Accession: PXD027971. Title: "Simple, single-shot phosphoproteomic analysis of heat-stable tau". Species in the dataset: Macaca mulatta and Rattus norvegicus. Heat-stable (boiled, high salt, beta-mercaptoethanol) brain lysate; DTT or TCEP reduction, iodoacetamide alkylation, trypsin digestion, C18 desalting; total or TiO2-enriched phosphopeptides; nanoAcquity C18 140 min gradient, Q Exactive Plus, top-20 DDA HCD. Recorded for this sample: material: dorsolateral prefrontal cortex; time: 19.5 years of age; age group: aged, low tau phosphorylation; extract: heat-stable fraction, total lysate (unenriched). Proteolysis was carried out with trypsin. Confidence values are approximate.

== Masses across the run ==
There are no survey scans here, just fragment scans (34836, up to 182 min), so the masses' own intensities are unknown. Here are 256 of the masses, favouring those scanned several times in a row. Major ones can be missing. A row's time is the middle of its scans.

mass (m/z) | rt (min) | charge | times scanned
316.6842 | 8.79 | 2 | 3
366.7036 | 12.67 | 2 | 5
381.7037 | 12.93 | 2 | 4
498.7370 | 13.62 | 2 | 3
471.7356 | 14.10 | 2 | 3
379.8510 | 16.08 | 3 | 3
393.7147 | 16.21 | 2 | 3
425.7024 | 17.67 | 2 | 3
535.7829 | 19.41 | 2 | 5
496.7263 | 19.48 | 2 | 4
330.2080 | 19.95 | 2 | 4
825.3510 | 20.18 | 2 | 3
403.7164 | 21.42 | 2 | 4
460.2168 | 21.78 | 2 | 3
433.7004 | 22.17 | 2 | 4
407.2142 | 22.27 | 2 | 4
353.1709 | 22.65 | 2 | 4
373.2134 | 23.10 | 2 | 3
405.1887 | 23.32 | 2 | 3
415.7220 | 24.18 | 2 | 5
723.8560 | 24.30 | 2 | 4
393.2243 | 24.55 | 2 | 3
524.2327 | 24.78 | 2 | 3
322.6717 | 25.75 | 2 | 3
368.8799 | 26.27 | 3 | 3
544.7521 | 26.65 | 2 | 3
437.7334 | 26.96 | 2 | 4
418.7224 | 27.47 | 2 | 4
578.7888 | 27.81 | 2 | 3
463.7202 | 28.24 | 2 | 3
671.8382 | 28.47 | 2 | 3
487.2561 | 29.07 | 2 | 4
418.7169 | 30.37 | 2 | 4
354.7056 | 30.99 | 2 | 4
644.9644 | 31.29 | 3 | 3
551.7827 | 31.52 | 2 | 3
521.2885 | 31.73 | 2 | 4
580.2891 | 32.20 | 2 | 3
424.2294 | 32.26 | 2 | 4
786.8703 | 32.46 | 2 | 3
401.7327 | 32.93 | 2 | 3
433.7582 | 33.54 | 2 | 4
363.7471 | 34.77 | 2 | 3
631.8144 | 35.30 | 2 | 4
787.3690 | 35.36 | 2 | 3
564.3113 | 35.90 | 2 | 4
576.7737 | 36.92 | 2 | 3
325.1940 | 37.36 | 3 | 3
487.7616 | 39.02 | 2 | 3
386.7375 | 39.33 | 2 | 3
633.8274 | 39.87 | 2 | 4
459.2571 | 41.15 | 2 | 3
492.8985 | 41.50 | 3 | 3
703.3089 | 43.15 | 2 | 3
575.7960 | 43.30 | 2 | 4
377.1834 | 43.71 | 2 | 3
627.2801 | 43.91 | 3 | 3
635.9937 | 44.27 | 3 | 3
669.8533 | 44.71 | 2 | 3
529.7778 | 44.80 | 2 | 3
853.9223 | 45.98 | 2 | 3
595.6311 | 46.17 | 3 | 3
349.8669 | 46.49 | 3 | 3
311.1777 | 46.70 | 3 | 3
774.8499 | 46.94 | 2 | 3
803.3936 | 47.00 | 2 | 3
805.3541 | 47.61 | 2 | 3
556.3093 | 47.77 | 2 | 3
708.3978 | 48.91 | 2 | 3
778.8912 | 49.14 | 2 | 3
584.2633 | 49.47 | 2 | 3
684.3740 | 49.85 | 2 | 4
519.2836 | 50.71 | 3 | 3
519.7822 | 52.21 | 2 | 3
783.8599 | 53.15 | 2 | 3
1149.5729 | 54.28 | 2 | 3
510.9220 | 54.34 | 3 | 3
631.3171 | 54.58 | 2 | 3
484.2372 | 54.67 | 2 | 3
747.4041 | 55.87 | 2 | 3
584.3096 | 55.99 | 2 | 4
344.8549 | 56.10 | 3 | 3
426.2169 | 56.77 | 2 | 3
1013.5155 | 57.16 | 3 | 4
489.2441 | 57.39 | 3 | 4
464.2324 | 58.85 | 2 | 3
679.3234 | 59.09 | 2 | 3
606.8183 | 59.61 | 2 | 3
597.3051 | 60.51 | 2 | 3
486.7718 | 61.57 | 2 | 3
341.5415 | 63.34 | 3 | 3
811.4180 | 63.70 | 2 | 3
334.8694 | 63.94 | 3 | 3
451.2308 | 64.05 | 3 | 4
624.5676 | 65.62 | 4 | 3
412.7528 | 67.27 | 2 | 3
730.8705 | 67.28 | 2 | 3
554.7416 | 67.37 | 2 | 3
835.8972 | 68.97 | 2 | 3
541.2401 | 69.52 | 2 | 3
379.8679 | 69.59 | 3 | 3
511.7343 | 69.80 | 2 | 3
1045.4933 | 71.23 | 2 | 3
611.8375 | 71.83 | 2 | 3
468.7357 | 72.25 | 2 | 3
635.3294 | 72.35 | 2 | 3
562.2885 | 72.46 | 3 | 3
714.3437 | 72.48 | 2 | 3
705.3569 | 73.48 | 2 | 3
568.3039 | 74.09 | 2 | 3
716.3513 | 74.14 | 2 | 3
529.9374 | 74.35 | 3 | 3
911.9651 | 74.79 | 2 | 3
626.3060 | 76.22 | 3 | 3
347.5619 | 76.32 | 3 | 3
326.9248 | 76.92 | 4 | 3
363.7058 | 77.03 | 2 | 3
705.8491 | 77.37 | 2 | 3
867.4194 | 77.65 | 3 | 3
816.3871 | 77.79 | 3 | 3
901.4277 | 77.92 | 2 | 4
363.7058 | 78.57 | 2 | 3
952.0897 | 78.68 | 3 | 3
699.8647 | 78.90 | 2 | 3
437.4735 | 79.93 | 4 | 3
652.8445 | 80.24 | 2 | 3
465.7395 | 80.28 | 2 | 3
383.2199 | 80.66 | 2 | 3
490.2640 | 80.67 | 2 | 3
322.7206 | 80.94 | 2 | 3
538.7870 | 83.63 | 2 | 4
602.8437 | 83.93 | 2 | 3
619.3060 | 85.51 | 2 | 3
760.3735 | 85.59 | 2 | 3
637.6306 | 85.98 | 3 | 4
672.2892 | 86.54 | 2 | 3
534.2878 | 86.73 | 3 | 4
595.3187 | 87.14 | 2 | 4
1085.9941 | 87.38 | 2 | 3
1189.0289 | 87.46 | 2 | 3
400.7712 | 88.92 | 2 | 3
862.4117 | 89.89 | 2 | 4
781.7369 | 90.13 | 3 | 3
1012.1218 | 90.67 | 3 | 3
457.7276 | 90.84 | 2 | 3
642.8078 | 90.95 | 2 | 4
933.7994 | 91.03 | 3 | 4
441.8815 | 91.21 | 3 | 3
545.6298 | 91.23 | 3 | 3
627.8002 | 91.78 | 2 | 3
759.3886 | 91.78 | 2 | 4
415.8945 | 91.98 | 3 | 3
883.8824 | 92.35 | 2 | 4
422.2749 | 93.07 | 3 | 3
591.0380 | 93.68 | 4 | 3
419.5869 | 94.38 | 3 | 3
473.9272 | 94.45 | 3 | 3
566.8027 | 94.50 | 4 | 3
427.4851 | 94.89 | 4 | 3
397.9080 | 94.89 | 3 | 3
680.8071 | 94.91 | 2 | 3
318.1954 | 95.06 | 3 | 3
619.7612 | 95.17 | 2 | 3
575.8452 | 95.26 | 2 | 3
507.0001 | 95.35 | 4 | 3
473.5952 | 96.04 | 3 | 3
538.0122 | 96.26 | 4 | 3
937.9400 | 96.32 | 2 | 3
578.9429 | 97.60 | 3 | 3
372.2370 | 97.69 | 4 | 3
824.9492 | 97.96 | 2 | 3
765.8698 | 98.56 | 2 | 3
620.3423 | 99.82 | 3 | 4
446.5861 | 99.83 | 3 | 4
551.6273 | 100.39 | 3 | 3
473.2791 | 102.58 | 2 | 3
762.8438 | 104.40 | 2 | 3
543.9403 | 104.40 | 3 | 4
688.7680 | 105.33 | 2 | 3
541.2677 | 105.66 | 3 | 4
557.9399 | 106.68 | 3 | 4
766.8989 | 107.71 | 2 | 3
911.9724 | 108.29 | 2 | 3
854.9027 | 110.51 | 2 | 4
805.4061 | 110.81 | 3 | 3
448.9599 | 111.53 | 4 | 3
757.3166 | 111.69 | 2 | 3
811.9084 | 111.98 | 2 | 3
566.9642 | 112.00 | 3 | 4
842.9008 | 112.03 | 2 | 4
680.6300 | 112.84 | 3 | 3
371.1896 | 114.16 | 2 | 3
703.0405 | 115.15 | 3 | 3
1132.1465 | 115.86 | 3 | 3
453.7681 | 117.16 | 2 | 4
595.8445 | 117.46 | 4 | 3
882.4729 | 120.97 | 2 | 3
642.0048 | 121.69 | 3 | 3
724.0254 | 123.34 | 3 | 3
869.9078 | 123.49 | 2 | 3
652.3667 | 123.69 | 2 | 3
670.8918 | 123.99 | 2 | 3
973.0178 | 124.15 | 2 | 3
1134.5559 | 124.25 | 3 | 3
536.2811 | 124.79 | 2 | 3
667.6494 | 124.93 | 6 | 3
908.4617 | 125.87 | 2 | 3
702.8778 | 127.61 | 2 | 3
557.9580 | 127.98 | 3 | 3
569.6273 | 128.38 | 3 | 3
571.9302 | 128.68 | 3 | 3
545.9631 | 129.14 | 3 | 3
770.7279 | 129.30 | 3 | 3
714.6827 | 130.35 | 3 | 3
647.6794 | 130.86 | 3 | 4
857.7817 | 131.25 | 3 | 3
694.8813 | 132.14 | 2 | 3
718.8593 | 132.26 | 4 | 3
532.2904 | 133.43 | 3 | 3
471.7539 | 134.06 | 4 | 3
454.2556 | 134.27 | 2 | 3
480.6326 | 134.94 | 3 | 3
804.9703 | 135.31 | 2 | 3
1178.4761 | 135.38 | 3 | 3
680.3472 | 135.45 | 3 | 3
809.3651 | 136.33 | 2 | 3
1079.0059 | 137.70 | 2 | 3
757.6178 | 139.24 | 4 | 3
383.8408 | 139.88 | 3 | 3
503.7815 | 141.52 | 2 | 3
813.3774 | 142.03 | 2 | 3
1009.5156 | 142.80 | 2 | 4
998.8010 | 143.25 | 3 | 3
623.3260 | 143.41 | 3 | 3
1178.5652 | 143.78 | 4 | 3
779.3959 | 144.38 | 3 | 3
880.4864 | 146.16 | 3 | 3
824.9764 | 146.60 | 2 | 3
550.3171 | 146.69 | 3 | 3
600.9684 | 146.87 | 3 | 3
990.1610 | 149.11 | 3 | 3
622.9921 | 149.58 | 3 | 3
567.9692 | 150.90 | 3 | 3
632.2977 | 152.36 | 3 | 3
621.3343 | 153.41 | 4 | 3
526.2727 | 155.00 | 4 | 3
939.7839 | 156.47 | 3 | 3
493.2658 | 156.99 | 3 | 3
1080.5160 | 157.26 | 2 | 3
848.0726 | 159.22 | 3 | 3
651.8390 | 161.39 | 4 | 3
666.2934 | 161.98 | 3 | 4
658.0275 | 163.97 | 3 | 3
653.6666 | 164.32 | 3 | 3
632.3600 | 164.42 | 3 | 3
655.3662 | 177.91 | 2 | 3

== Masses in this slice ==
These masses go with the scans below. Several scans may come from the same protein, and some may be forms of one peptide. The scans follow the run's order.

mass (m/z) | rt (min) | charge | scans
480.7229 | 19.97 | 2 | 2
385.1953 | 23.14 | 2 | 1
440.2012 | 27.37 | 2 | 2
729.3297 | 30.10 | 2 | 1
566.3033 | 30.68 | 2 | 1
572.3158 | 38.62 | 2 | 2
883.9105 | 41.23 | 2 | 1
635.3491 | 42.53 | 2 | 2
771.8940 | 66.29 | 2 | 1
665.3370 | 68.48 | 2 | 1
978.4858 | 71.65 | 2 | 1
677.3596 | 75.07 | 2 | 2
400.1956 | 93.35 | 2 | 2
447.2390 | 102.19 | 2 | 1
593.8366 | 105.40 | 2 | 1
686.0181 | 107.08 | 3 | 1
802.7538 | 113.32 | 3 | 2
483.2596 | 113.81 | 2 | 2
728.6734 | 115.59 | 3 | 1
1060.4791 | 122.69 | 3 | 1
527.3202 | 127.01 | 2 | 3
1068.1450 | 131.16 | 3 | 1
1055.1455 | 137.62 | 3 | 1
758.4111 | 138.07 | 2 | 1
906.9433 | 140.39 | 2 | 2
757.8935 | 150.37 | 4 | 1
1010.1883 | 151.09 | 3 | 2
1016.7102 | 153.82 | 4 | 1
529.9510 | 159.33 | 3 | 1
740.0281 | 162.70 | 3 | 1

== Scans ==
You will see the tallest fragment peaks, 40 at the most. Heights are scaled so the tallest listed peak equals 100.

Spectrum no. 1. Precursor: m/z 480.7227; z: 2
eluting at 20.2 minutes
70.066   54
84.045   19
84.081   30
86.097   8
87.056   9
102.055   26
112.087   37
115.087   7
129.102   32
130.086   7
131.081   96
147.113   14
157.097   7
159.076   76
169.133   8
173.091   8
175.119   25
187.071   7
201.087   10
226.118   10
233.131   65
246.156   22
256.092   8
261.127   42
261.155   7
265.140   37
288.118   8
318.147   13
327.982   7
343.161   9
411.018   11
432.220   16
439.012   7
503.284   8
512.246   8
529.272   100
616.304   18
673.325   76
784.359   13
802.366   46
Sequences that fit:
  SAEGSPGAER 0.99
Source protein: A-kinase anchoring protein 5 (AKAP5, A0A1D5QW76)
Assignments: 175.12 -> y1 | 432.22 -> y4 | 529.27 -> y5 | 265.14 -> y5^2+ | 616.30 -> y6 | 673.33 -> y7 | 802.37 -> y8 | 159.08 -> b2 | 288.12 -> b3 | 512.25 -> y5-17 | 784.36 -> y8-18 | 131.08 -> a2 | 173.09 -> AE-28 internal | 187.07 -> EG internal | 201.09 -> AE internal | 226.12 -> PGA internal | 70.07 -> imm. P | 84.05 -> imm. E-18 | 102.06 -> imm. E | 112.09 -> imm. R-17

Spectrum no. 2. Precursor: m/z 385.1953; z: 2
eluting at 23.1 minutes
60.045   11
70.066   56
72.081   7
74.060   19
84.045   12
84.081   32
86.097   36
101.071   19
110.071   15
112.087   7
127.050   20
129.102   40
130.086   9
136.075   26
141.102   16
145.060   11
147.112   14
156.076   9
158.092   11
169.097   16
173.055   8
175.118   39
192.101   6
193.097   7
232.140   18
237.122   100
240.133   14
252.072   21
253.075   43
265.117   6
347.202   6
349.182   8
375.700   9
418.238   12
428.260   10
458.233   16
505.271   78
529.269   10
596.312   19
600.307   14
Sequences that fit:
  TYSATAR 0.99
Source protein: Cold shock domain-containing protein C2 (Csdc2, Q63430, Rattus norvegicus)
Assignments: 175.12 -> y1 | 347.20 -> y3 | 418.24 -> y4 | 505.27 -> y5 | 265.12 -> b2 | 158.09 -> y1-17 | 74.06 -> a1 | 237.12 -> a2 | 60.05 -> imm. S | 112.09 -> imm. R-17 | 136.08 -> imm. Y

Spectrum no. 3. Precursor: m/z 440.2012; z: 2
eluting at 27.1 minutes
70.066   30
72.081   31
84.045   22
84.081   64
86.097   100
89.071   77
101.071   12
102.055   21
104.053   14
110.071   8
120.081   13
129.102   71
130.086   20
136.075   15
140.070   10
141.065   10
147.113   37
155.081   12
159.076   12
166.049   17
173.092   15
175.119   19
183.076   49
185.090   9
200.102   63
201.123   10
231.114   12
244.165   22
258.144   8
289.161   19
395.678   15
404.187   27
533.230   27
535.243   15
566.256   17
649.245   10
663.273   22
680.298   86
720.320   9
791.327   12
Sequences that fit:
  AQFEDRN 0.99
Source protein: Protein dpy-30 homolog (DPY30, F7GJI8)
Assignments: 289.16 -> y2 | 404.19 -> y3 | 533.23 -> y4 | 680.30 -> y5 | 200.10 -> b2 | 663.27 -> y5-17 | 791.33 -> y6-17 | 395.68 -> y6-18^2+ | 183.08 -> b2-17 | 84.05 -> imm. E-18 | 101.07 -> imm. Q | 102.06 -> imm. E | 120.08 -> imm. F

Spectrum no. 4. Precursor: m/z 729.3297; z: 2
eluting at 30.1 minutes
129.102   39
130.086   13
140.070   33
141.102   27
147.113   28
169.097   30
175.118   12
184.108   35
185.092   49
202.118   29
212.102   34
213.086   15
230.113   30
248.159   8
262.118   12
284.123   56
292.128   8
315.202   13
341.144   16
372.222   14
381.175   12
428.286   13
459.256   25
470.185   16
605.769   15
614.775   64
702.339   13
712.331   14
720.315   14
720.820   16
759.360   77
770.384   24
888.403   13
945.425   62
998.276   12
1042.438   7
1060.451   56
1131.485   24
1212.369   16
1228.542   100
Sequences that fit:
  QTPADGEGGGESGPAK 0.99
Source protein: Solute carrier family 12 member 2 (SLC12A2, H9FYQ0)
Assignments: 147.11 -> y1 | 315.20 -> y3 | 372.22 -> y4 | 459.26 -> y5 | 702.34 -> y8 | 759.36 -> y9 | 888.40 -> y10 | 945.43 -> y11 | 1060.45 -> y12 | 1131.49 -> y13 | 1228.54 -> y14 | 614.78 -> y14^2+ | 230.11 -> b2 | 129.10 -> y1-18 | 130.09 -> y1-17 | 1042.44 -> y12-18 | 605.77 -> y14-18^2+ | 212.10 -> b2-18 | 213.09 -> b2-17 | 381.18 -> b4-17 | 202.12 -> a2 | 720.32 -> prec-18^2+ | 720.82 -> prec-17^2+ | 141.10 -> PA-28 internal | 169.10 -> PA internal | 284.12 -> PAD internal | 341.14 -> PADG internal | 470.19 -> PADGE internal

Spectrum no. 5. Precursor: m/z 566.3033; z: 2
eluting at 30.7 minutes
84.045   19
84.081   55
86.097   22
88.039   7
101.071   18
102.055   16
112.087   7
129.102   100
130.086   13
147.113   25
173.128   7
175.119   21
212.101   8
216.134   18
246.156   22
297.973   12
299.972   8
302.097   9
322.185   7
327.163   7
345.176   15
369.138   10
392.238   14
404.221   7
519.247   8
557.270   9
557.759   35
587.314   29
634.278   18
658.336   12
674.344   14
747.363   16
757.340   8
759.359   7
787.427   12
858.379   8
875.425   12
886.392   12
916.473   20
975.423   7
Sequences that fit:
  SKELSPGSAQK 0.99
Source protein: Rho GTPase-activating protein 44 (EGK_08215, G7NIT6)
Assignments: 147.11 -> y1 | 587.31 -> y6 | 674.34 -> y7 | 787.43 -> y8 | 916.47 -> y9 | 216.13 -> b2 | 345.18 -> b3 | 129.10 -> y1-18 | 130.09 -> y1-17 | 327.16 -> b3-18 | 84.05 -> imm. E-18 | 84.08 -> imm. K-17 | 86.10 -> imm. L/I | 101.07 -> imm. Q | 102.06 -> imm. E

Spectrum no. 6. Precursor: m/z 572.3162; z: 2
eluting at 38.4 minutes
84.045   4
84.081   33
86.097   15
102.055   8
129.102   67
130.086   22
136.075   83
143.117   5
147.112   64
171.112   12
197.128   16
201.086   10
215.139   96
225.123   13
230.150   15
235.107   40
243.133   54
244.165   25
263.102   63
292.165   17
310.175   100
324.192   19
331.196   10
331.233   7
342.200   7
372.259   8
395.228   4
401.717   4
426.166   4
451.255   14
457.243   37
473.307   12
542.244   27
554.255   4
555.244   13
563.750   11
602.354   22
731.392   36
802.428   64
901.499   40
Sequences that fit:
  EIVAEETKPK 0.99
Source protein: A-kinase anchoring protein 5 (AKAP5, A0A1D5QW76)
Assignments: 147.11 -> y1 | 244.17 -> y2 | 372.26 -> y3 | 473.31 -> y4 | 602.35 -> y5 | 731.39 -> y6 | 802.43 -> y7 | 401.72 -> y7^2+ | 901.50 -> y8 | 451.26 -> y8^2+ | 243.13 -> b2 | 342.20 -> b3 | 129.10 -> y1-18 | 130.09 -> y1-17 | 225.12 -> b2-18 | 324.19 -> b3-18 | 395.23 -> b4-18 | 102.06 -> a1 | 215.14 -> a2 | 143.12 -> VA-28 internal | 171.11 -> VA internal | 201.09 -> AE internal | 230.15 -> TK internal | 84.05 -> imm. E-18 | 84.08 -> imm. K-17 | 86.10 -> imm. L/I

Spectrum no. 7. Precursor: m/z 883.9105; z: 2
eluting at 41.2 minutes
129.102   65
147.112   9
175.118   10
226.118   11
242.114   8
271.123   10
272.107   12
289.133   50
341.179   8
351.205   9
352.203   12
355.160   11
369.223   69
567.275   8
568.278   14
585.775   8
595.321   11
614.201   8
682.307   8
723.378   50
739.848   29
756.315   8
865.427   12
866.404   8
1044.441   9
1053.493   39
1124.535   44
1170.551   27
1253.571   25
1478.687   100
Sequences that fit:
  KC(cam)PQEAGASDQPEPPR 0.99
Source protein: A-kinase anchoring protein 5 (AKAP5, A0A1D5QW76)
Assignments: 175.12 -> y1 | 369.22 -> y3 | 595.32 -> y5 | 723.38 -> y6 | 1053.49 -> y10 | 1124.54 -> y11 | 1253.57 -> y12 | 1478.69 -> y14 | 739.85 -> y14^2+ | 289.13 -> b2 | 1044.44 -> b10 | 352.20 -> y3-17 | 682.31 -> y13-18^2+ | 271.12 -> b2-18 | 272.11 -> b2-17 | 226.12 -> PQ internal | 355.16 -> PQE internal

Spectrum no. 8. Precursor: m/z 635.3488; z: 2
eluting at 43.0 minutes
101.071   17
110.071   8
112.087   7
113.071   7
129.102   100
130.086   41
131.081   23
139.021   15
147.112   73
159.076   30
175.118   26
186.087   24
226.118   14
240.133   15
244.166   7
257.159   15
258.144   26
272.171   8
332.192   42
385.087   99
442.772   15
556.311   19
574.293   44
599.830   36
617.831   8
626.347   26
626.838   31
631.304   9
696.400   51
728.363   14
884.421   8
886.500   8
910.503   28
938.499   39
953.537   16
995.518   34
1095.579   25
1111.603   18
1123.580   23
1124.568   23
Sequences that fit:
  ASGTTRPGPLGQK 0.99
Source protein: Proline rich 36 (PRR36, F7AVI8)
Assignments: 147.11 -> y1 | 332.19 -> y3 | 696.40 -> y7 | 953.54 -> y9 | 1111.60 -> y11 | 556.31 -> y11^2+ | 599.83 -> y12^2+ | 159.08 -> b2 | 574.29 -> b6 | 728.36 -> b8 | 938.50 -> b10 | 995.52 -> b11 | 1123.58 -> b12 | 129.10 -> y1-18 | 130.09 -> y1-17 | 257.16 -> y2-18 | 258.14 -> y2-17 | 131.08 -> a2 | 910.50 -> a10 | 1095.58 -> a12 | 626.35 -> prec-18^2+ | 626.84 -> prec-17^2+ | 186.09 -> GQ internal | 101.07 -> imm. Q | 112.09 -> imm. R-17

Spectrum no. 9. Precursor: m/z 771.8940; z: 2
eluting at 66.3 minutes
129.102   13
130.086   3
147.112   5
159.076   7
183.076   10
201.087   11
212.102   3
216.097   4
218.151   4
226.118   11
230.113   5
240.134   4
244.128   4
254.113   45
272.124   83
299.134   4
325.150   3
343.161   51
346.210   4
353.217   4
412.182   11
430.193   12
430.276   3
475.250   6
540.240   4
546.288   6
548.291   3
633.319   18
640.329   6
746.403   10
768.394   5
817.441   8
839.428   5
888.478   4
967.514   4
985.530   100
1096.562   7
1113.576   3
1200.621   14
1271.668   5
Sequences that fit:
  (ac)-ASAASQPAALSAEQAK 0.99
Source protein: Protein C10 (C11H12orf57, F6SIQ2)
Assignments: 147.11 -> y1 | 218.15 -> y2 | 346.21 -> y3 | 475.25 -> y4 | 546.29 -> y5 | 633.32 -> y6 | 746.40 -> y7 | 817.44 -> y8 | 888.48 -> y9 | 985.53 -> y10 | 1200.62 -> y12 | 1271.67 -> y13 | 201.09 -> b2 | 272.12 -> b3 | 343.16 -> b4 | 430.19 -> b5 | 129.10 -> y1-18 | 130.09 -> y1-17 | 967.51 -> y10-18 | 1096.56 -> y11-17 | 548.29 -> y11-18^2+ | 183.08 -> b2-18 | 254.11 -> b3-18 | 325.15 -> b4-18 | 412.18 -> b5-18 | 540.24 -> b6-18 | 244.13 -> a3 | 159.08 -> SA internal | 212.10 -> SAA-18 internal | 216.10 -> SQ internal | 226.12 -> QP internal | 230.11 -> SAA internal | 240.13 -> PAA internal | 353.22 -> PAAL internal

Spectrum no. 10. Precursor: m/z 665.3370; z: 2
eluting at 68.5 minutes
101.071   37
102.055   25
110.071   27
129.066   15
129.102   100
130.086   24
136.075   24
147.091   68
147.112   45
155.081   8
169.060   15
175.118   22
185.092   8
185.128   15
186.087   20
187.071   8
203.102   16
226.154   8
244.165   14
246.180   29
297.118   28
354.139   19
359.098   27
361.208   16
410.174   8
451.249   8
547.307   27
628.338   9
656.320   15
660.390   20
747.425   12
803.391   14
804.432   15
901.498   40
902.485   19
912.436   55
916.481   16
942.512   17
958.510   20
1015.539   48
Sequences that fit:
  EGQGGPGSISVDVK 0.99
Source protein: Synemin (SYNM, F7C3M5)
Assignments: 147.11 -> y1 | 246.18 -> y2 | 361.21 -> y3 | 547.31 -> y5 | 660.39 -> y6 | 747.43 -> y7 | 901.50 -> y9 | 451.25 -> y9^2+ | 958.51 -> y10 | 1015.54 -> y11 | 187.07 -> b2 | 129.10 -> y1-18 | 130.09 -> y1-17 | 169.06 -> b2-18 | 297.12 -> b3-18 | 354.14 -> b4-18 | 102.06 -> a1 | 155.08 -> GP internal | 186.09 -> GQ internal | 101.07 -> imm. Q

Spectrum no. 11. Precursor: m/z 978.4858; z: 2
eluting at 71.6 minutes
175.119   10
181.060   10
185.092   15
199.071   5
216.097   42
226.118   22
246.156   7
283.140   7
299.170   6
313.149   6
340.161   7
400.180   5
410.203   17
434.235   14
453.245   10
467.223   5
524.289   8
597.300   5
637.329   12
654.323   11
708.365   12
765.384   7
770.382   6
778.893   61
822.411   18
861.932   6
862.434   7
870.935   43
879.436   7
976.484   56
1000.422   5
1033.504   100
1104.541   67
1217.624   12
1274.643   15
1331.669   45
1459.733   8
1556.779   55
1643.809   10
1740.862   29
Sequences that fit:
  SQPSPQGGLAGPGPAGYSTAR 0.99
Source protein: Synaptojanin-1 (SYNJ1, A0A5F7ZPS5)
Assignments: 175.12 -> y1 | 246.16 -> y2 | 434.24 -> y4 | 597.30 -> y5 | 654.32 -> y6 | 822.41 -> y8 | 879.44 -> y9 | 976.48 -> y10 | 1033.50 -> y11 | 1104.54 -> y12 | 1217.62 -> y13 | 1274.64 -> y14 | 1331.67 -> y15 | 1459.73 -> y16 | 1556.78 -> y17 | 778.89 -> y17^2+ | 1643.81 -> y18 | 1740.86 -> y19 | 870.94 -> y19^2+ | 216.10 -> b2 | 313.15 -> b3 | 400.18 -> b4 | 770.38 -> y17-17^2+ | 861.93 -> y19-18^2+ | 199.07 -> b2-17 | 185.09 -> PS internal | 226.12 -> QP internal | 283.14 -> PQG internal | 299.17 -> GGLA internal | 340.16 -> PQGG internal | 410.20 -> QPSP internal | 453.25 -> PQGGL internal | 467.22 -> PSPQG internal | 862.43 -> y19-18^2+ M+1

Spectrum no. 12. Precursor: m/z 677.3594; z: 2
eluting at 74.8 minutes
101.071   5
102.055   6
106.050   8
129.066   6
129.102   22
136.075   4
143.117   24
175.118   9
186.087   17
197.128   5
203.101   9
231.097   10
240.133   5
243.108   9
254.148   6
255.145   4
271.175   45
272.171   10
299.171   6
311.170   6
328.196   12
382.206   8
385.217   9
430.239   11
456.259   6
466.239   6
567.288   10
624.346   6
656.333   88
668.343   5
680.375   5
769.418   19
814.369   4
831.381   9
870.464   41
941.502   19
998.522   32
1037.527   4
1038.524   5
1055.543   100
Sequences that fit:
  AGGIGGATLPESAPR 0.99
Source protein: Proline rich 36 (PRR36, F7AVI8)
Assignments: 175.12 -> y1 | 272.17 -> y2 | 430.24 -> y4 | 656.33 -> y6 | 769.42 -> y7 | 870.46 -> y8 | 941.50 -> y9 | 998.52 -> y10 | 1055.54 -> y11 | 129.07 -> b2 | 186.09 -> b3 | 299.17 -> b4 | 255.15 -> y2-17 | 1037.53 -> y11-18 | 1038.52 -> y11-17 | 466.24 -> b7-18 | 567.29 -> b8-18 | 680.38 -> b9-18 | 101.07 -> a2 | 271.18 -> a4 | 102.06 -> imm. E

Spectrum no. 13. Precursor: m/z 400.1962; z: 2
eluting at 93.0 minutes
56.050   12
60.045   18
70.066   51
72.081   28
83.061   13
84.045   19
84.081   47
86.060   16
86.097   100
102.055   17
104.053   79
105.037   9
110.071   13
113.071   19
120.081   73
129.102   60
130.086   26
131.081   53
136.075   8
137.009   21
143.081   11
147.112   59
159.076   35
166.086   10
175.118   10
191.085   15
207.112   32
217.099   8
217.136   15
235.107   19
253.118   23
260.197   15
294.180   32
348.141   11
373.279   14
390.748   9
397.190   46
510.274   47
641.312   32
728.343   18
Sequences that fit:
  ASMLCFK 0.99
Source protein: A-kinase anchoring protein 5 (AKAP5, A0A1D5QW76)
Assignments: 147.11 -> y1 | 294.18 -> y2 | 397.19 -> y3 | 510.27 -> y4 | 641.31 -> y5 | 728.34 -> y6 | 159.08 -> b2 | 129.10 -> y1-18 | 130.09 -> y1-17 | 131.08 -> a2 | 217.10 -> LC internal | 348.14 -> MLC internal | 60.05 -> imm. S | 84.08 -> imm. K-17 | 86.10 -> imm. L/I | 104.05 -> imm. M | 120.08 -> imm. F

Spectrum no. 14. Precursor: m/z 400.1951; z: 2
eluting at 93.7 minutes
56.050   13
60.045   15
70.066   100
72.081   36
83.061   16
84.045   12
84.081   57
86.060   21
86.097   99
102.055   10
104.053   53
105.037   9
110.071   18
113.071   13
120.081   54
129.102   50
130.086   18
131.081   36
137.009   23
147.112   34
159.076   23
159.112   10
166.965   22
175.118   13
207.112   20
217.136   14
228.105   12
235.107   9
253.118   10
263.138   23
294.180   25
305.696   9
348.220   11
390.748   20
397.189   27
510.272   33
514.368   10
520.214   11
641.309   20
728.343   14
Same precursor as scan 13. Recurring here: scan 13's b2, y1, y2, y3, y4, y5 and y6.
Sequences that fit:
  ASMLCFK 0.99
Source protein: A-kinase anchoring protein 5 (AKAP5, A0A1D5QW76)
Assignments: 147.11 -> y1 | 294.18 -> y2 | 397.19 -> y3 | 510.27 -> y4 | 641.31 -> y5 | 728.34 -> y6 | 159.08 -> b2 | 129.10 -> y1-18 | 130.09 -> y1-17 | 131.08 -> a2 | 60.05 -> imm. S | 84.08 -> imm. K-17 | 86.10 -> imm. L/I | 104.05 -> imm. M | 120.08 -> imm. F

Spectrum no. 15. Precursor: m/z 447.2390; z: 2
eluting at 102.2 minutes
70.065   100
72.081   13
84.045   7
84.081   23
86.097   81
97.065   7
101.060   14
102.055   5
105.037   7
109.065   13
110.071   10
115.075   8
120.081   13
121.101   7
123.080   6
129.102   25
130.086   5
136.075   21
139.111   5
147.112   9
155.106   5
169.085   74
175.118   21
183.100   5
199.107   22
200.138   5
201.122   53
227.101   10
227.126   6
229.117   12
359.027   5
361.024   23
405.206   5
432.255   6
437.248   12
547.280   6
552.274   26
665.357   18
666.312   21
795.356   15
Sequences that fit:
  DLIDYVR 0.75
Source protein: Nucleolar protein 16 (EGK_17164, A0A8J8XRY6), if the peptide is right
Assignments: 175.12 -> y1 | 437.25 -> y3 | 552.27 -> y4 | 665.36 -> y5 | 229.12 -> b2 | 201.12 -> a2 | 72.08 -> imm. V | 86.10 -> imm. L/I | 136.08 -> imm. Y

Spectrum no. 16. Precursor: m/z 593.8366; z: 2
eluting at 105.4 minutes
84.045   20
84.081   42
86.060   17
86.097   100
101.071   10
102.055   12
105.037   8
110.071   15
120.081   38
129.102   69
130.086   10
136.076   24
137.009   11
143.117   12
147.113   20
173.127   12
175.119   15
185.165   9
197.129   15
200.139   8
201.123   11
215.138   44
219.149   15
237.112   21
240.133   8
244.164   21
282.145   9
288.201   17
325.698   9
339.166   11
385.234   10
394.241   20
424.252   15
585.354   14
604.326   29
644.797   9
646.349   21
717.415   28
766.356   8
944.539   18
Sequences that fit:
  EIGGILGEGTLK 0.90
Source protein: Chloride channel CLIC-like protein 1 (CLCC1, H9FRS5)
Assignments: 147.11 -> y1 | 604.33 -> y6 | 717.42 -> y7 | 944.54 -> y10 | 129.10 -> y1-18 | 130.09 -> y1-17 | 282.15 -> b3-18 | 339.17 -> b4-18 | 102.06 -> a1 | 215.14 -> a2 | 84.05 -> imm. E-18 | 84.08 -> imm. K-17 | 86.10 -> imm. L/I

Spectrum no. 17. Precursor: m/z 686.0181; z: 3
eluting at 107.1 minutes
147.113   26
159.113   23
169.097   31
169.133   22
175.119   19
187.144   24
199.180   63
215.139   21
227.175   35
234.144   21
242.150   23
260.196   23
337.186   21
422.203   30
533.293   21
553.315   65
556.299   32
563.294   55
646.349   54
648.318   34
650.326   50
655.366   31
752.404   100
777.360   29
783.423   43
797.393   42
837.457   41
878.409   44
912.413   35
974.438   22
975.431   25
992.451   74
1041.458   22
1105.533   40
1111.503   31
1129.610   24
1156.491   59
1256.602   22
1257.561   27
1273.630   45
Sequences that fit:
  LLEAEVQPAINTEDADLSK 0.99
Source protein: A-kinase anchoring protein 5 (AKAP5, A0A1D5QW76)
Assignments: 147.11 -> y1 | 234.14 -> y2 | 533.29 -> y5 | 648.32 -> y6 | 777.36 -> y7 | 878.41 -> y8 | 992.45 -> y9 | 1105.53 -> y10 | 1273.63 -> y12 | 227.18 -> b2 | 556.30 -> b5 | 655.37 -> b6 | 783.42 -> b7 | 974.44 -> y9-18 | 975.43 -> y9-17 | 1256.60 -> y12-17 | 199.18 -> a2 | 169.10 -> PA internal
Another precursor seems to contribute: LTDEDFSPFGSR, 2+, precursor 685.82. Ions: 175.12 -> y1 | 215.14 -> b2 | 563.29 -> y5 | 650.33 -> y6 | 797.39 -> y7 | 1041.46 -> y9 | 1156.49 -> y10

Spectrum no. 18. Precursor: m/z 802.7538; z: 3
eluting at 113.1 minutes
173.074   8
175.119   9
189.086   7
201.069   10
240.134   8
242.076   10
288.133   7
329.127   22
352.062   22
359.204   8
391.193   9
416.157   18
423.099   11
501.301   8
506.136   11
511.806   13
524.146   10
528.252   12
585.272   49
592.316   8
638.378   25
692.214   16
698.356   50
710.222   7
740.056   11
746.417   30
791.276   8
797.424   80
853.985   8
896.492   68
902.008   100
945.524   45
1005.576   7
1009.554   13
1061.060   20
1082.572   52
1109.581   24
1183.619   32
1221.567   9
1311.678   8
Sequences that fit:
  TSPCQSPTISEGPVPSLPIRPSR 0.90
Source protein: Synaptojanin-1 (SYNJ1, A0A5F7ZPS5)
Assignments: 175.12 -> y1 | 359.20 -> y3 | 511.81 -> y9^2+ | 638.38 -> y12^2+ | 746.42 -> y14^2+ | 902.01 -> y17^2+ | 945.52 -> y18^2+ | 1009.55 -> y19^2+ | 1061.06 -> y20^2+ | 1109.58 -> y21^2+ | 740.06 -> y21^3+ | 189.09 -> b2 | 1005.58 -> y9-17 | 329.13 -> PCQ internal | 416.16 -> SPCQ internal

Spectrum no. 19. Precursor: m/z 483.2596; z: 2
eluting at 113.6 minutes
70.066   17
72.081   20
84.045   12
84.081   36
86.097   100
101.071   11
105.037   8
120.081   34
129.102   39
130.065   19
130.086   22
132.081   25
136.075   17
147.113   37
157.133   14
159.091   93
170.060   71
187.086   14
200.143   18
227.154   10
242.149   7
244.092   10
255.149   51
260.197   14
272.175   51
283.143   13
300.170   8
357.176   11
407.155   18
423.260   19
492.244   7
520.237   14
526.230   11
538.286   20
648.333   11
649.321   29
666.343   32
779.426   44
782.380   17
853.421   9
Sequences that fit:
  WLQDYLK 0.99
Source protein: Mucin-like 1 (MUCL1, A0A0E4FJP8)
Assignments: 147.11 -> y1 | 260.20 -> y2 | 423.26 -> y3 | 538.29 -> y4 | 666.34 -> y5 | 779.43 -> y6 | 300.17 -> b2 | 129.10 -> y1-18 | 130.09 -> y1-17 | 648.33 -> y5-18 | 649.32 -> y5-17 | 526.23 -> b4-17 | 272.18 -> a2 | 242.15 -> LQ internal | 244.09 -> QD internal | 357.18 -> LQD internal | 407.16 -> QDY internal | 520.24 -> LQDY internal | 84.05 -> imm. Q-17 | 84.08 -> imm. K-17 | 86.10 -> imm. L/I | 101.07 -> imm. Q | 136.08 -> imm. Y | 159.09 -> imm. W

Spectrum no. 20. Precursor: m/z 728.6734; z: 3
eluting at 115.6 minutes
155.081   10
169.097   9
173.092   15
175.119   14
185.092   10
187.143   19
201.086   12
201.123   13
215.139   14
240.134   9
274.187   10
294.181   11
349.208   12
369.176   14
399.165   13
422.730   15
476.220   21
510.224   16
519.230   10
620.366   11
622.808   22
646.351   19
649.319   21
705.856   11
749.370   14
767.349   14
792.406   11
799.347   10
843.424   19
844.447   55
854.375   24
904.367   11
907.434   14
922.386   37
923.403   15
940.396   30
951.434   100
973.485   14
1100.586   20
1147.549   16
Sequences that fit:
  EAEAHSDLSPPVPSFNCEVR 0.90
Source protein: RING-type E3 ubiquitin transferase (PJA2, I0FWU1)
Assignments: 175.12 -> y1 | 274.19 -> y2 | 767.35 -> y6 | 854.38 -> y7 | 951.43 -> y8 | 476.22 -> y8^2+ | 1147.55 -> y10 | 622.81 -> y11^2+ | 201.09 -> b2 | 940.40 -> b9 | 519.23 -> b10^2+ | 922.39 -> b9-18 | 510.22 -> b10-18^2+ | 173.09 -> a2 | 185.09 -> SP internal | 201.12 -> LS internal | 294.18 -> PPV internal

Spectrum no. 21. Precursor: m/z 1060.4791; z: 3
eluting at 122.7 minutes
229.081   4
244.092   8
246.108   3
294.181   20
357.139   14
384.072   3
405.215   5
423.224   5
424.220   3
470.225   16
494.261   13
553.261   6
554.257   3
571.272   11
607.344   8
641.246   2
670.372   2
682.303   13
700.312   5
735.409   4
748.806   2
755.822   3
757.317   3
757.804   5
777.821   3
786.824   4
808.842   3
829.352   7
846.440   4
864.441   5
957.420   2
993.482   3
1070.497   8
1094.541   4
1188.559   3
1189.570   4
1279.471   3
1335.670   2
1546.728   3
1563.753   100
Sequences that fit:
  SMMQSLSQNPDLAAQM(ox)QNPDTLSAMSNPR 0.20
  SMM(ox)QSLSQNPDLAAQMQNPDTLSAMSNPR 0.20
  SM(ox)MQSLSQNPDLAAQMQNPDTLSAMSNPR 0.15
Same sequence; the site is what is uncertain.
Source protein: a variant or close relative of Ubiquilin-2 (UBQLN2, F6TBT9), if the peptide is right
Assignments, assuming the first: 1188.56 -> y11 | 1546.73 -> y28^2+ | 1189.57 -> y11 M+1

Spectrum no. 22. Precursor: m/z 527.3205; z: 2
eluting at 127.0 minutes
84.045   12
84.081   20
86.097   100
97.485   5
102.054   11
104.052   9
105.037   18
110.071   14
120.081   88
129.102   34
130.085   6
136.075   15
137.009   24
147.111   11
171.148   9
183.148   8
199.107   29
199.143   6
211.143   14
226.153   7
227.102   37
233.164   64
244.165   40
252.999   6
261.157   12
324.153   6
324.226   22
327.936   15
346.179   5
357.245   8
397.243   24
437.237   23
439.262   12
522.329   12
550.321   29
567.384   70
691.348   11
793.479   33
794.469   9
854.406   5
Sequences that fit:
  LFPEPLLPK 0.99
Source protein: F-actin monooxygenase (MICAL3, A0A1D5R962)
Assignments: 147.11 -> y1 | 244.17 -> y2 | 357.25 -> y3 | 567.38 -> y5 | 793.48 -> y7 | 397.24 -> y7^2+ | 261.16 -> b2 | 129.10 -> y1-18 | 130.09 -> y1-17 | 226.15 -> y2-18 | 233.16 -> a2 | 183.15 -> PL-28 internal | 199.11 -> PE-28 internal | 211.14 -> PL internal | 227.10 -> PE internal | 324.15 -> PEP internal | 324.23 -> PLL internal | 437.24 -> PEPL internal | 550.32 -> PEPLL internal | 84.05 -> imm. E-18 | 84.08 -> imm. K-17 | 86.10 -> imm. L/I | 102.05 -> imm. E | 120.08 -> imm. F

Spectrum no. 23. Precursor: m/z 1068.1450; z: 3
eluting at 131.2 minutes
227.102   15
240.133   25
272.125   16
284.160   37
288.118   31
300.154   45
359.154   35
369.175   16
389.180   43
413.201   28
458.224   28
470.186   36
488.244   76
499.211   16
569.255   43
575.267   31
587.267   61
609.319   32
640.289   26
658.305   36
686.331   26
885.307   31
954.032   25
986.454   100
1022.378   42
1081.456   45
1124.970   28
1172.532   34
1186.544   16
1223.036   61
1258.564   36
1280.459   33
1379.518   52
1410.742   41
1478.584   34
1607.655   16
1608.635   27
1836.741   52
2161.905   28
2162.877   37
Sequences that fit: no confident match

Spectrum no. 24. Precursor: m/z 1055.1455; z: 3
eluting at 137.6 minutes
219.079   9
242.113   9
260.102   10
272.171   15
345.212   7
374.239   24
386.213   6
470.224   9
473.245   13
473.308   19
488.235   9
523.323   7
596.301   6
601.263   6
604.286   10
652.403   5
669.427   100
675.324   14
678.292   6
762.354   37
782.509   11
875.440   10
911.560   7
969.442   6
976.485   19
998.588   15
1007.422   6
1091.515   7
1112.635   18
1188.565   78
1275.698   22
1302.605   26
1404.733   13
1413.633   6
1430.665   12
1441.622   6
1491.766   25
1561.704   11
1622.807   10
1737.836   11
Sequences that fit:
  SMMQSLSQNPDLAAQMQNPDTLSAMSNPR 0.99
Source protein: a variant or close relative of Ubiquilin-2 (UBQLN2, F6TBT9)
Assignments: 272.17 -> y2 | 386.21 -> y3 | 473.25 -> y4 | 604.29 -> y5 | 675.32 -> y6 | 762.35 -> y7 | 875.44 -> y8 | 976.49 -> y9 | 1091.52 -> y10 | 1188.57 -> y11 | 1302.61 -> y12 | 1430.67 -> y13 | 1561.70 -> y14 | 219.08 -> b2 | 678.29 -> b6 | 1007.42 -> b9 | 1413.63 -> y13-17 | 596.30 -> PDLAAQ internal
Another precursor seems to contribute: TTGLDMSEYNSEIPVVNLK, 2+, precursor 1055.53. Ions: 374.24 -> y3 | 473.31 -> y4 | 488.24 -> b5 | 669.43 -> y6 | 782.51 -> y7 | 998.59 -> y9 | 1112.64 -> y10 | 1275.70 -> y11 | 1404.73 -> y12 | 1491.77 -> y13 | 1622.81 -> y14 | 1737.84 -> y15

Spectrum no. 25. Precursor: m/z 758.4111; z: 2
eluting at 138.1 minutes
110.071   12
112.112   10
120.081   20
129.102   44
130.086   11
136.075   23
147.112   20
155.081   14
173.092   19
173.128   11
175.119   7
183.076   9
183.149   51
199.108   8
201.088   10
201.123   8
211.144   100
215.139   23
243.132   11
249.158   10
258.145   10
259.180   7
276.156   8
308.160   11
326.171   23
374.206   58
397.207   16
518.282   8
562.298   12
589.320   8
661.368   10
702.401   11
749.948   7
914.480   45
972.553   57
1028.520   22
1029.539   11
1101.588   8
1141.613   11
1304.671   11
Sequences that fit:
  ELTAEPTIVAQLCK 0.90
Source protein: Thiamine-triphosphatase (THTPA, A0A1D5QKN1)
Assignments: 147.11 -> y1 | 562.30 -> y5 | 661.37 -> y6 | 972.55 -> y9 | 1101.59 -> y10 | 243.13 -> b2 | 129.10 -> y1-18 | 130.09 -> y1-17 | 326.17 -> b3-18 | 397.21 -> b4-18 | 215.14 -> a2

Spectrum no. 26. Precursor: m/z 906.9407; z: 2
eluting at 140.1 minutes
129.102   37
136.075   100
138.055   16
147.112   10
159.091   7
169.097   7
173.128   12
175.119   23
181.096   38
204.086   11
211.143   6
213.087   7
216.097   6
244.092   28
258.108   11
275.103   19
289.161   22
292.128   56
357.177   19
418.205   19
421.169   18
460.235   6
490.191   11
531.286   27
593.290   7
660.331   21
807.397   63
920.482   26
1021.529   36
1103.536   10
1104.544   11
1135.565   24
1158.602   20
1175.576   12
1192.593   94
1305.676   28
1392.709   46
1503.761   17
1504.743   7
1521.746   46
Sequences that fit:
  YQESLGNTIFELENR 0.99
Source protein: RING-type E3 ubiquitin transferase (PJA2, I0FWU1)
Assignments: 175.12 -> y1 | 289.16 -> y2 | 418.21 -> y3 | 531.29 -> y4 | 660.33 -> y5 | 807.40 -> y6 | 920.48 -> y7 | 1021.53 -> y8 | 1135.57 -> y9 | 1192.59 -> y10 | 1305.68 -> y11 | 1392.71 -> y12 | 1521.75 -> y13 | 292.13 -> b2 | 421.17 -> b3 | 1175.58 -> y10-17 | 275.10 -> b2-17 | 490.19 -> b4-18 | 216.10 -> NT internal | 244.09 -> EN internal | 258.11 -> QE internal | 357.18 -> LEN internal | 136.08 -> imm. Y

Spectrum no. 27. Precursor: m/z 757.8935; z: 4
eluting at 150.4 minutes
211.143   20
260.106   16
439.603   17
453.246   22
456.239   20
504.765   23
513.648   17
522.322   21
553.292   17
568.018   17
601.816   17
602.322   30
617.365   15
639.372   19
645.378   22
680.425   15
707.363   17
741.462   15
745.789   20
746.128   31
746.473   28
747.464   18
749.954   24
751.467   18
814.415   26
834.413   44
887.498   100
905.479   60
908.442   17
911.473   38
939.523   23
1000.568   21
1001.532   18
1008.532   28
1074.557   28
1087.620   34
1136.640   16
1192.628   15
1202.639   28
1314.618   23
Sequences that fit:
  GPYPPGPPAPPPPFGPGFVPPPPPAPYGPGR 0.60
Source protein: Uncharacterized protein (EGK_15821, G7MT57), if the peptide is right
Assignments: 814.42 -> y8 | 911.47 -> y9 | 456.24 -> y9^2+ | 1008.53 -> y10 | 504.77 -> y10^2+ | 553.29 -> y11^2+ | 1202.64 -> y12 | 601.82 -> y12^2+ | 834.41 -> b9

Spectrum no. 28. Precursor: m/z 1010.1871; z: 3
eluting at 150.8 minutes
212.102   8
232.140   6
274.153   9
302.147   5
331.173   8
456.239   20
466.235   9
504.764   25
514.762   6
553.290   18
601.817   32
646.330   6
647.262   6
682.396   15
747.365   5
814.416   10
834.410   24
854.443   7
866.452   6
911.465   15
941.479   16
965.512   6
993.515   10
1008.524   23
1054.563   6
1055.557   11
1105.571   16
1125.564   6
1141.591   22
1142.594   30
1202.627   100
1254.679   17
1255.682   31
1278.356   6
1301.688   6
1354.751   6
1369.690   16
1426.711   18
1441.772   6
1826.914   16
Sequences that fit:
  GPYPPGPPAPPPPFGPGFVPPPPPAPYGPGR 0.90
Source protein: Uncharacterized protein (EGK_15821, G7MT57)
Assignments: 232.14 -> y2 | 646.33 -> y6 | 814.42 -> y8 | 911.47 -> y9 | 456.24 -> y9^2+ | 1008.52 -> y10 | 504.76 -> y10^2+ | 1105.57 -> y11 | 553.29 -> y11^2+ | 1202.63 -> y12 | 601.82 -> y12^2+ | 1301.69 -> y13 | 834.41 -> b9 | 1125.56 -> b12 | 1369.69 -> b14 | 1426.71 -> b15 | 1826.91 -> b19 | 212.10 -> GPG internal | 302.15 -> PFG internal

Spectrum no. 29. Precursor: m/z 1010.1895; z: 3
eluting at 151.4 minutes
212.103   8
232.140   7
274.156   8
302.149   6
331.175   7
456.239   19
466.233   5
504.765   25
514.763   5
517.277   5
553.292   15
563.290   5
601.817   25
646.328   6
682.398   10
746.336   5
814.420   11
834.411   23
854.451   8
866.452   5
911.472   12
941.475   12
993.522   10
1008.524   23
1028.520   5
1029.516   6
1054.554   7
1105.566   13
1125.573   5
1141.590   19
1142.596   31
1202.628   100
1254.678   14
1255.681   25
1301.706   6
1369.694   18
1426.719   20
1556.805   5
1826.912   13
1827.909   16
Same precursor as scan 28. Recurring here: scan 28's y9^2+, y10, y10^2+, y11, y11^2+, y12, y12^2+ and y13.
Sequences that fit:
  GPYPPGPPAPPPPFGPGFVPPPPPAPYGPGR 0.90
Source protein: Uncharacterized protein (EGK_15821, G7MT57)
Assignments: 232.14 -> y2 | 646.33 -> y6 | 814.42 -> y8 | 911.47 -> y9 | 456.24 -> y9^2+ | 1008.52 -> y10 | 504.77 -> y10^2+ | 1105.57 -> y11 | 553.29 -> y11^2+ | 1202.63 -> y12 | 601.82 -> y12^2+ | 1301.71 -> y13 | 834.41 -> b9 | 1028.52 -> b11 | 1125.57 -> b12 | 1369.69 -> b14 | 1426.72 -> b15 | 1826.91 -> b19 | 212.10 -> GPG internal | 302.15 -> PFG internal | 517.28 -> PPGPPA internal | 1029.52 -> b11 M+1 | 1827.91 -> b19 M+1

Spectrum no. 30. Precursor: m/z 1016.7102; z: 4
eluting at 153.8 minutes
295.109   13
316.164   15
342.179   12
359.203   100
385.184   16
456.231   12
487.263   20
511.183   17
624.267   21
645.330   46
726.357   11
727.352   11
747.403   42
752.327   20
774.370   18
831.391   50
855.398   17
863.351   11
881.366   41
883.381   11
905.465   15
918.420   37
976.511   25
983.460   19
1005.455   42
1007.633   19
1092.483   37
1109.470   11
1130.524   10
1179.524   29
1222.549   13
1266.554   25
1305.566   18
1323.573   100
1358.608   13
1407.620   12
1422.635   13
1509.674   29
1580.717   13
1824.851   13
Sequences that fit:
  MYTDIQEPMLNAAQEQFGGNPFASVGSSSSSGEGTQPSR with an M+1 precursor 0.95
Source protein: Ubiquilin-2 (UBQLN2, F6TBT9)
Assignments: 359.20 -> y3 | 487.26 -> y4 | 645.33 -> y6 | 774.37 -> y7 | 831.39 -> y8 | 918.42 -> y9 | 1005.46 -> y10 | 1092.48 -> y11 | 1179.52 -> y12 | 1266.55 -> y13 | 1323.57 -> y14 | 1422.64 -> y15 | 1509.67 -> y16 | 1580.72 -> y17 | 1824.85 -> y19 | 295.11 -> b2 | 511.18 -> b4 | 624.27 -> b5 | 752.33 -> b6 | 881.37 -> b7 | 1109.47 -> b9 | 1222.55 -> b10 | 1407.62 -> b12 | 342.18 -> y3-17 | 1305.57 -> y14-18 | 855.40 -> y18-18^2+ | 863.35 -> b7-18 | 316.16 -> PFA internal | 385.18 -> NAAQ internal

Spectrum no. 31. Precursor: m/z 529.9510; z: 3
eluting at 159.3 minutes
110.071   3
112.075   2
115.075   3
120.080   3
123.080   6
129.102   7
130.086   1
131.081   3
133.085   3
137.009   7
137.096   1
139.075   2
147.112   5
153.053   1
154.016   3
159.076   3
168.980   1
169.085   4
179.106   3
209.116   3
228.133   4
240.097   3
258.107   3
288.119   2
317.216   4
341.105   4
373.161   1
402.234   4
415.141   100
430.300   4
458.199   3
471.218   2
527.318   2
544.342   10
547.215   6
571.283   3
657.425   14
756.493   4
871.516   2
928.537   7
Sequences that fit:
  SAEQMIGDVINLGLK 0.99
Source protein: Synemin (SYNM, F7C3M5)
Assignments: 147.11 -> y1 | 317.22 -> y3 | 430.30 -> y4 | 544.34 -> y5 | 657.43 -> y6 | 756.49 -> y7 | 871.52 -> y8 | 928.54 -> y9 | 159.08 -> b2 | 288.12 -> b3 | 547.22 -> b5 | 129.10 -> y1-18 | 130.09 -> y1-17 | 527.32 -> y5-17 | 131.08 -> a2

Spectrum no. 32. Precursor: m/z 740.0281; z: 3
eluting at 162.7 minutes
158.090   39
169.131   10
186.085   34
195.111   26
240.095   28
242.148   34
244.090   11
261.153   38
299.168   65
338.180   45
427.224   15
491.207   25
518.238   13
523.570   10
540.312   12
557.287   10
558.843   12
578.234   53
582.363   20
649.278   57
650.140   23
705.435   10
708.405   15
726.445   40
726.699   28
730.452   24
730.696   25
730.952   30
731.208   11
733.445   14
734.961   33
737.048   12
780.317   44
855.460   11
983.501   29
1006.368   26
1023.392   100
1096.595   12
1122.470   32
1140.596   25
Sequences that fit:
  NAIQLSVEQLVNEMASDDNK 0.99
Source protein: A-kinase anchoring protein 5 (AKAP5, A0A1D5QW76)
Assignments: 261.15 -> y2 | 491.21 -> y4 | 578.23 -> y5 | 649.28 -> y6 | 780.32 -> y7 | 1023.39 -> y9 | 1122.47 -> y10 | 186.09 -> b2 | 299.17 -> b3 | 427.22 -> b4 | 540.31 -> b5 | 855.46 -> b8 | 983.50 -> b9 | 1096.60 -> b10 | 1006.37 -> y9-17 | 708.41 -> b7-18 | 158.09 -> a2 | 242.15 -> IQ internal | 244.09 -> NE internal

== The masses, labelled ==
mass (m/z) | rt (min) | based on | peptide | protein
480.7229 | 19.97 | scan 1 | SAEGSPGAER | AKAP5
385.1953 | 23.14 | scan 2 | TYSATAR | Csdc2
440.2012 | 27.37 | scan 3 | AQFEDRN | DPY30
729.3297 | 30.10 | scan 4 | QTPADGEGGGESGPAK | SLC12A2
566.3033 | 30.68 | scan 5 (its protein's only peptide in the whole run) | SKELSPGSAQK | Rho GTPase-activating protein 44 (G7NIT6) (rests on one peptide)
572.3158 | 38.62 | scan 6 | EIVAEETKPK | AKAP5
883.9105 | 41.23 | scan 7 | KC(cam)PQEAGASDQPEPPR | AKAP5
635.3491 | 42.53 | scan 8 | ASGTTRPGPLGQK | PRR36
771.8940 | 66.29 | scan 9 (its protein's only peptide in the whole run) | (ac)-ASAASQPAALSAEQAK | C11H12orf57 (rests on one peptide)
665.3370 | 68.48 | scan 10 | EGQGGPGSISVDVK | SYNM
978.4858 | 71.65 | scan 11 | SQPSPQGGLAGPGPAGYSTAR | SYNJ1
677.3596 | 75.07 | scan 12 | AGGIGGATLPESAPR | PRR36
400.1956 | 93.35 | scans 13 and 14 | ASMLCFK | AKAP5
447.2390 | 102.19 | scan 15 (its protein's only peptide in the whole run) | DLIDYVR (uncertain) | Nucleolar protein 16 (A0A8J8XRY6), if the peptide is right (rests on one peptide)
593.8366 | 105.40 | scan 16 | EIGGILGEGTLK | CLCC1
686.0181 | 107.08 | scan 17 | LLEAEVQPAINTEDADLSK | AKAP5
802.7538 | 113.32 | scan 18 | TSPCQSPTISEGPVPSLPIRPSR | SYNJ1
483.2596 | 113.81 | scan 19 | WLQDYLK | MUCL1
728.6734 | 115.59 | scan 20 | EAEAHSDLSPPVPSFNCEVR | PJA2
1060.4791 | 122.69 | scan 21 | SMMQSLSQNPDLAAQM(ox)QNPDTLSAMSNPR (only a guess) | a variant or close relative of UBQLN2, if the peptide is right
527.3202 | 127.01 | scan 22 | LFPEPLLPK | MICAL3
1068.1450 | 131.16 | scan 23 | unlabelled | -
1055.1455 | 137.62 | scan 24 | SMMQSLSQNPDLAAQMQNPDTLSAMSNPR | a variant or close relative of UBQLN2
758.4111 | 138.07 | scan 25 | ELTAEPTIVAQLCK | THTPA
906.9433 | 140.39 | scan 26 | YQESLGNTIFELENR | PJA2
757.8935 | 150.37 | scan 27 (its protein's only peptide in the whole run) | GPYPPGPPAPPPPFGPGFVPPPPPAPYGPGR (uncertain) | Uncharacterized protein (G7MT57), if the peptide is right (rests on one peptide)
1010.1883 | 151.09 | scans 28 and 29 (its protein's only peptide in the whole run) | GPYPPGPPAPPPPFGPGFVPPPPPAPYGPGR | Uncharacterized protein (G7MT57) (rests on one peptide)
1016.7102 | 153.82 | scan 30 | MYTDIQEPMLNAAQEQFGGNPFASVGSSSSSGEGTQPSR with an M+1 precursor | UBQLN2
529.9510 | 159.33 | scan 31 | SAEQMIGDVINLGLK | SYNM
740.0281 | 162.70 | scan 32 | NAIQLSVEQLVNEMASDDNK | AKAP5

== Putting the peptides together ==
- Scans 1, 6, 7, 13, 14, 17 and 32: 6 peptides of A-kinase anchoring protein 5 (AKAP5, A0A1D5QW76). These scans cover residues 18-27, 32-38, 61-76, 100-118, 298-307 and 402-421 of its 427 residues.
- Scans 8 and 12: 2 peptides of Proline rich 36 (PRR36, F7AVI8). These scans cover residues 61-75 and 119-131 of its 1326 residues.
- Scans 10 and 31: 2 peptides of Synemin (SYNM, F7C3M5). These scans cover residues 721-735 and 974-987 of its 1565 residues.
- Scans 11 and 18: 2 peptides of Synaptojanin-1 (SYNJ1, A0A5F7ZPS5). These scans cover residues 1048-1070 and 1175-1195 of its 1311 residues.
- Scans 20 and 26: 2 peptides of RING-type E3 ubiquitin transferase (PJA2, I0FWU1). These scans cover residues 193-227 of its 708 residues.
- Scans 24 and 30: 2 peptides of Ubiquilin-2 (UBQLN2, F6TBT9) or of its close relatives. Scan 21 may belong here too.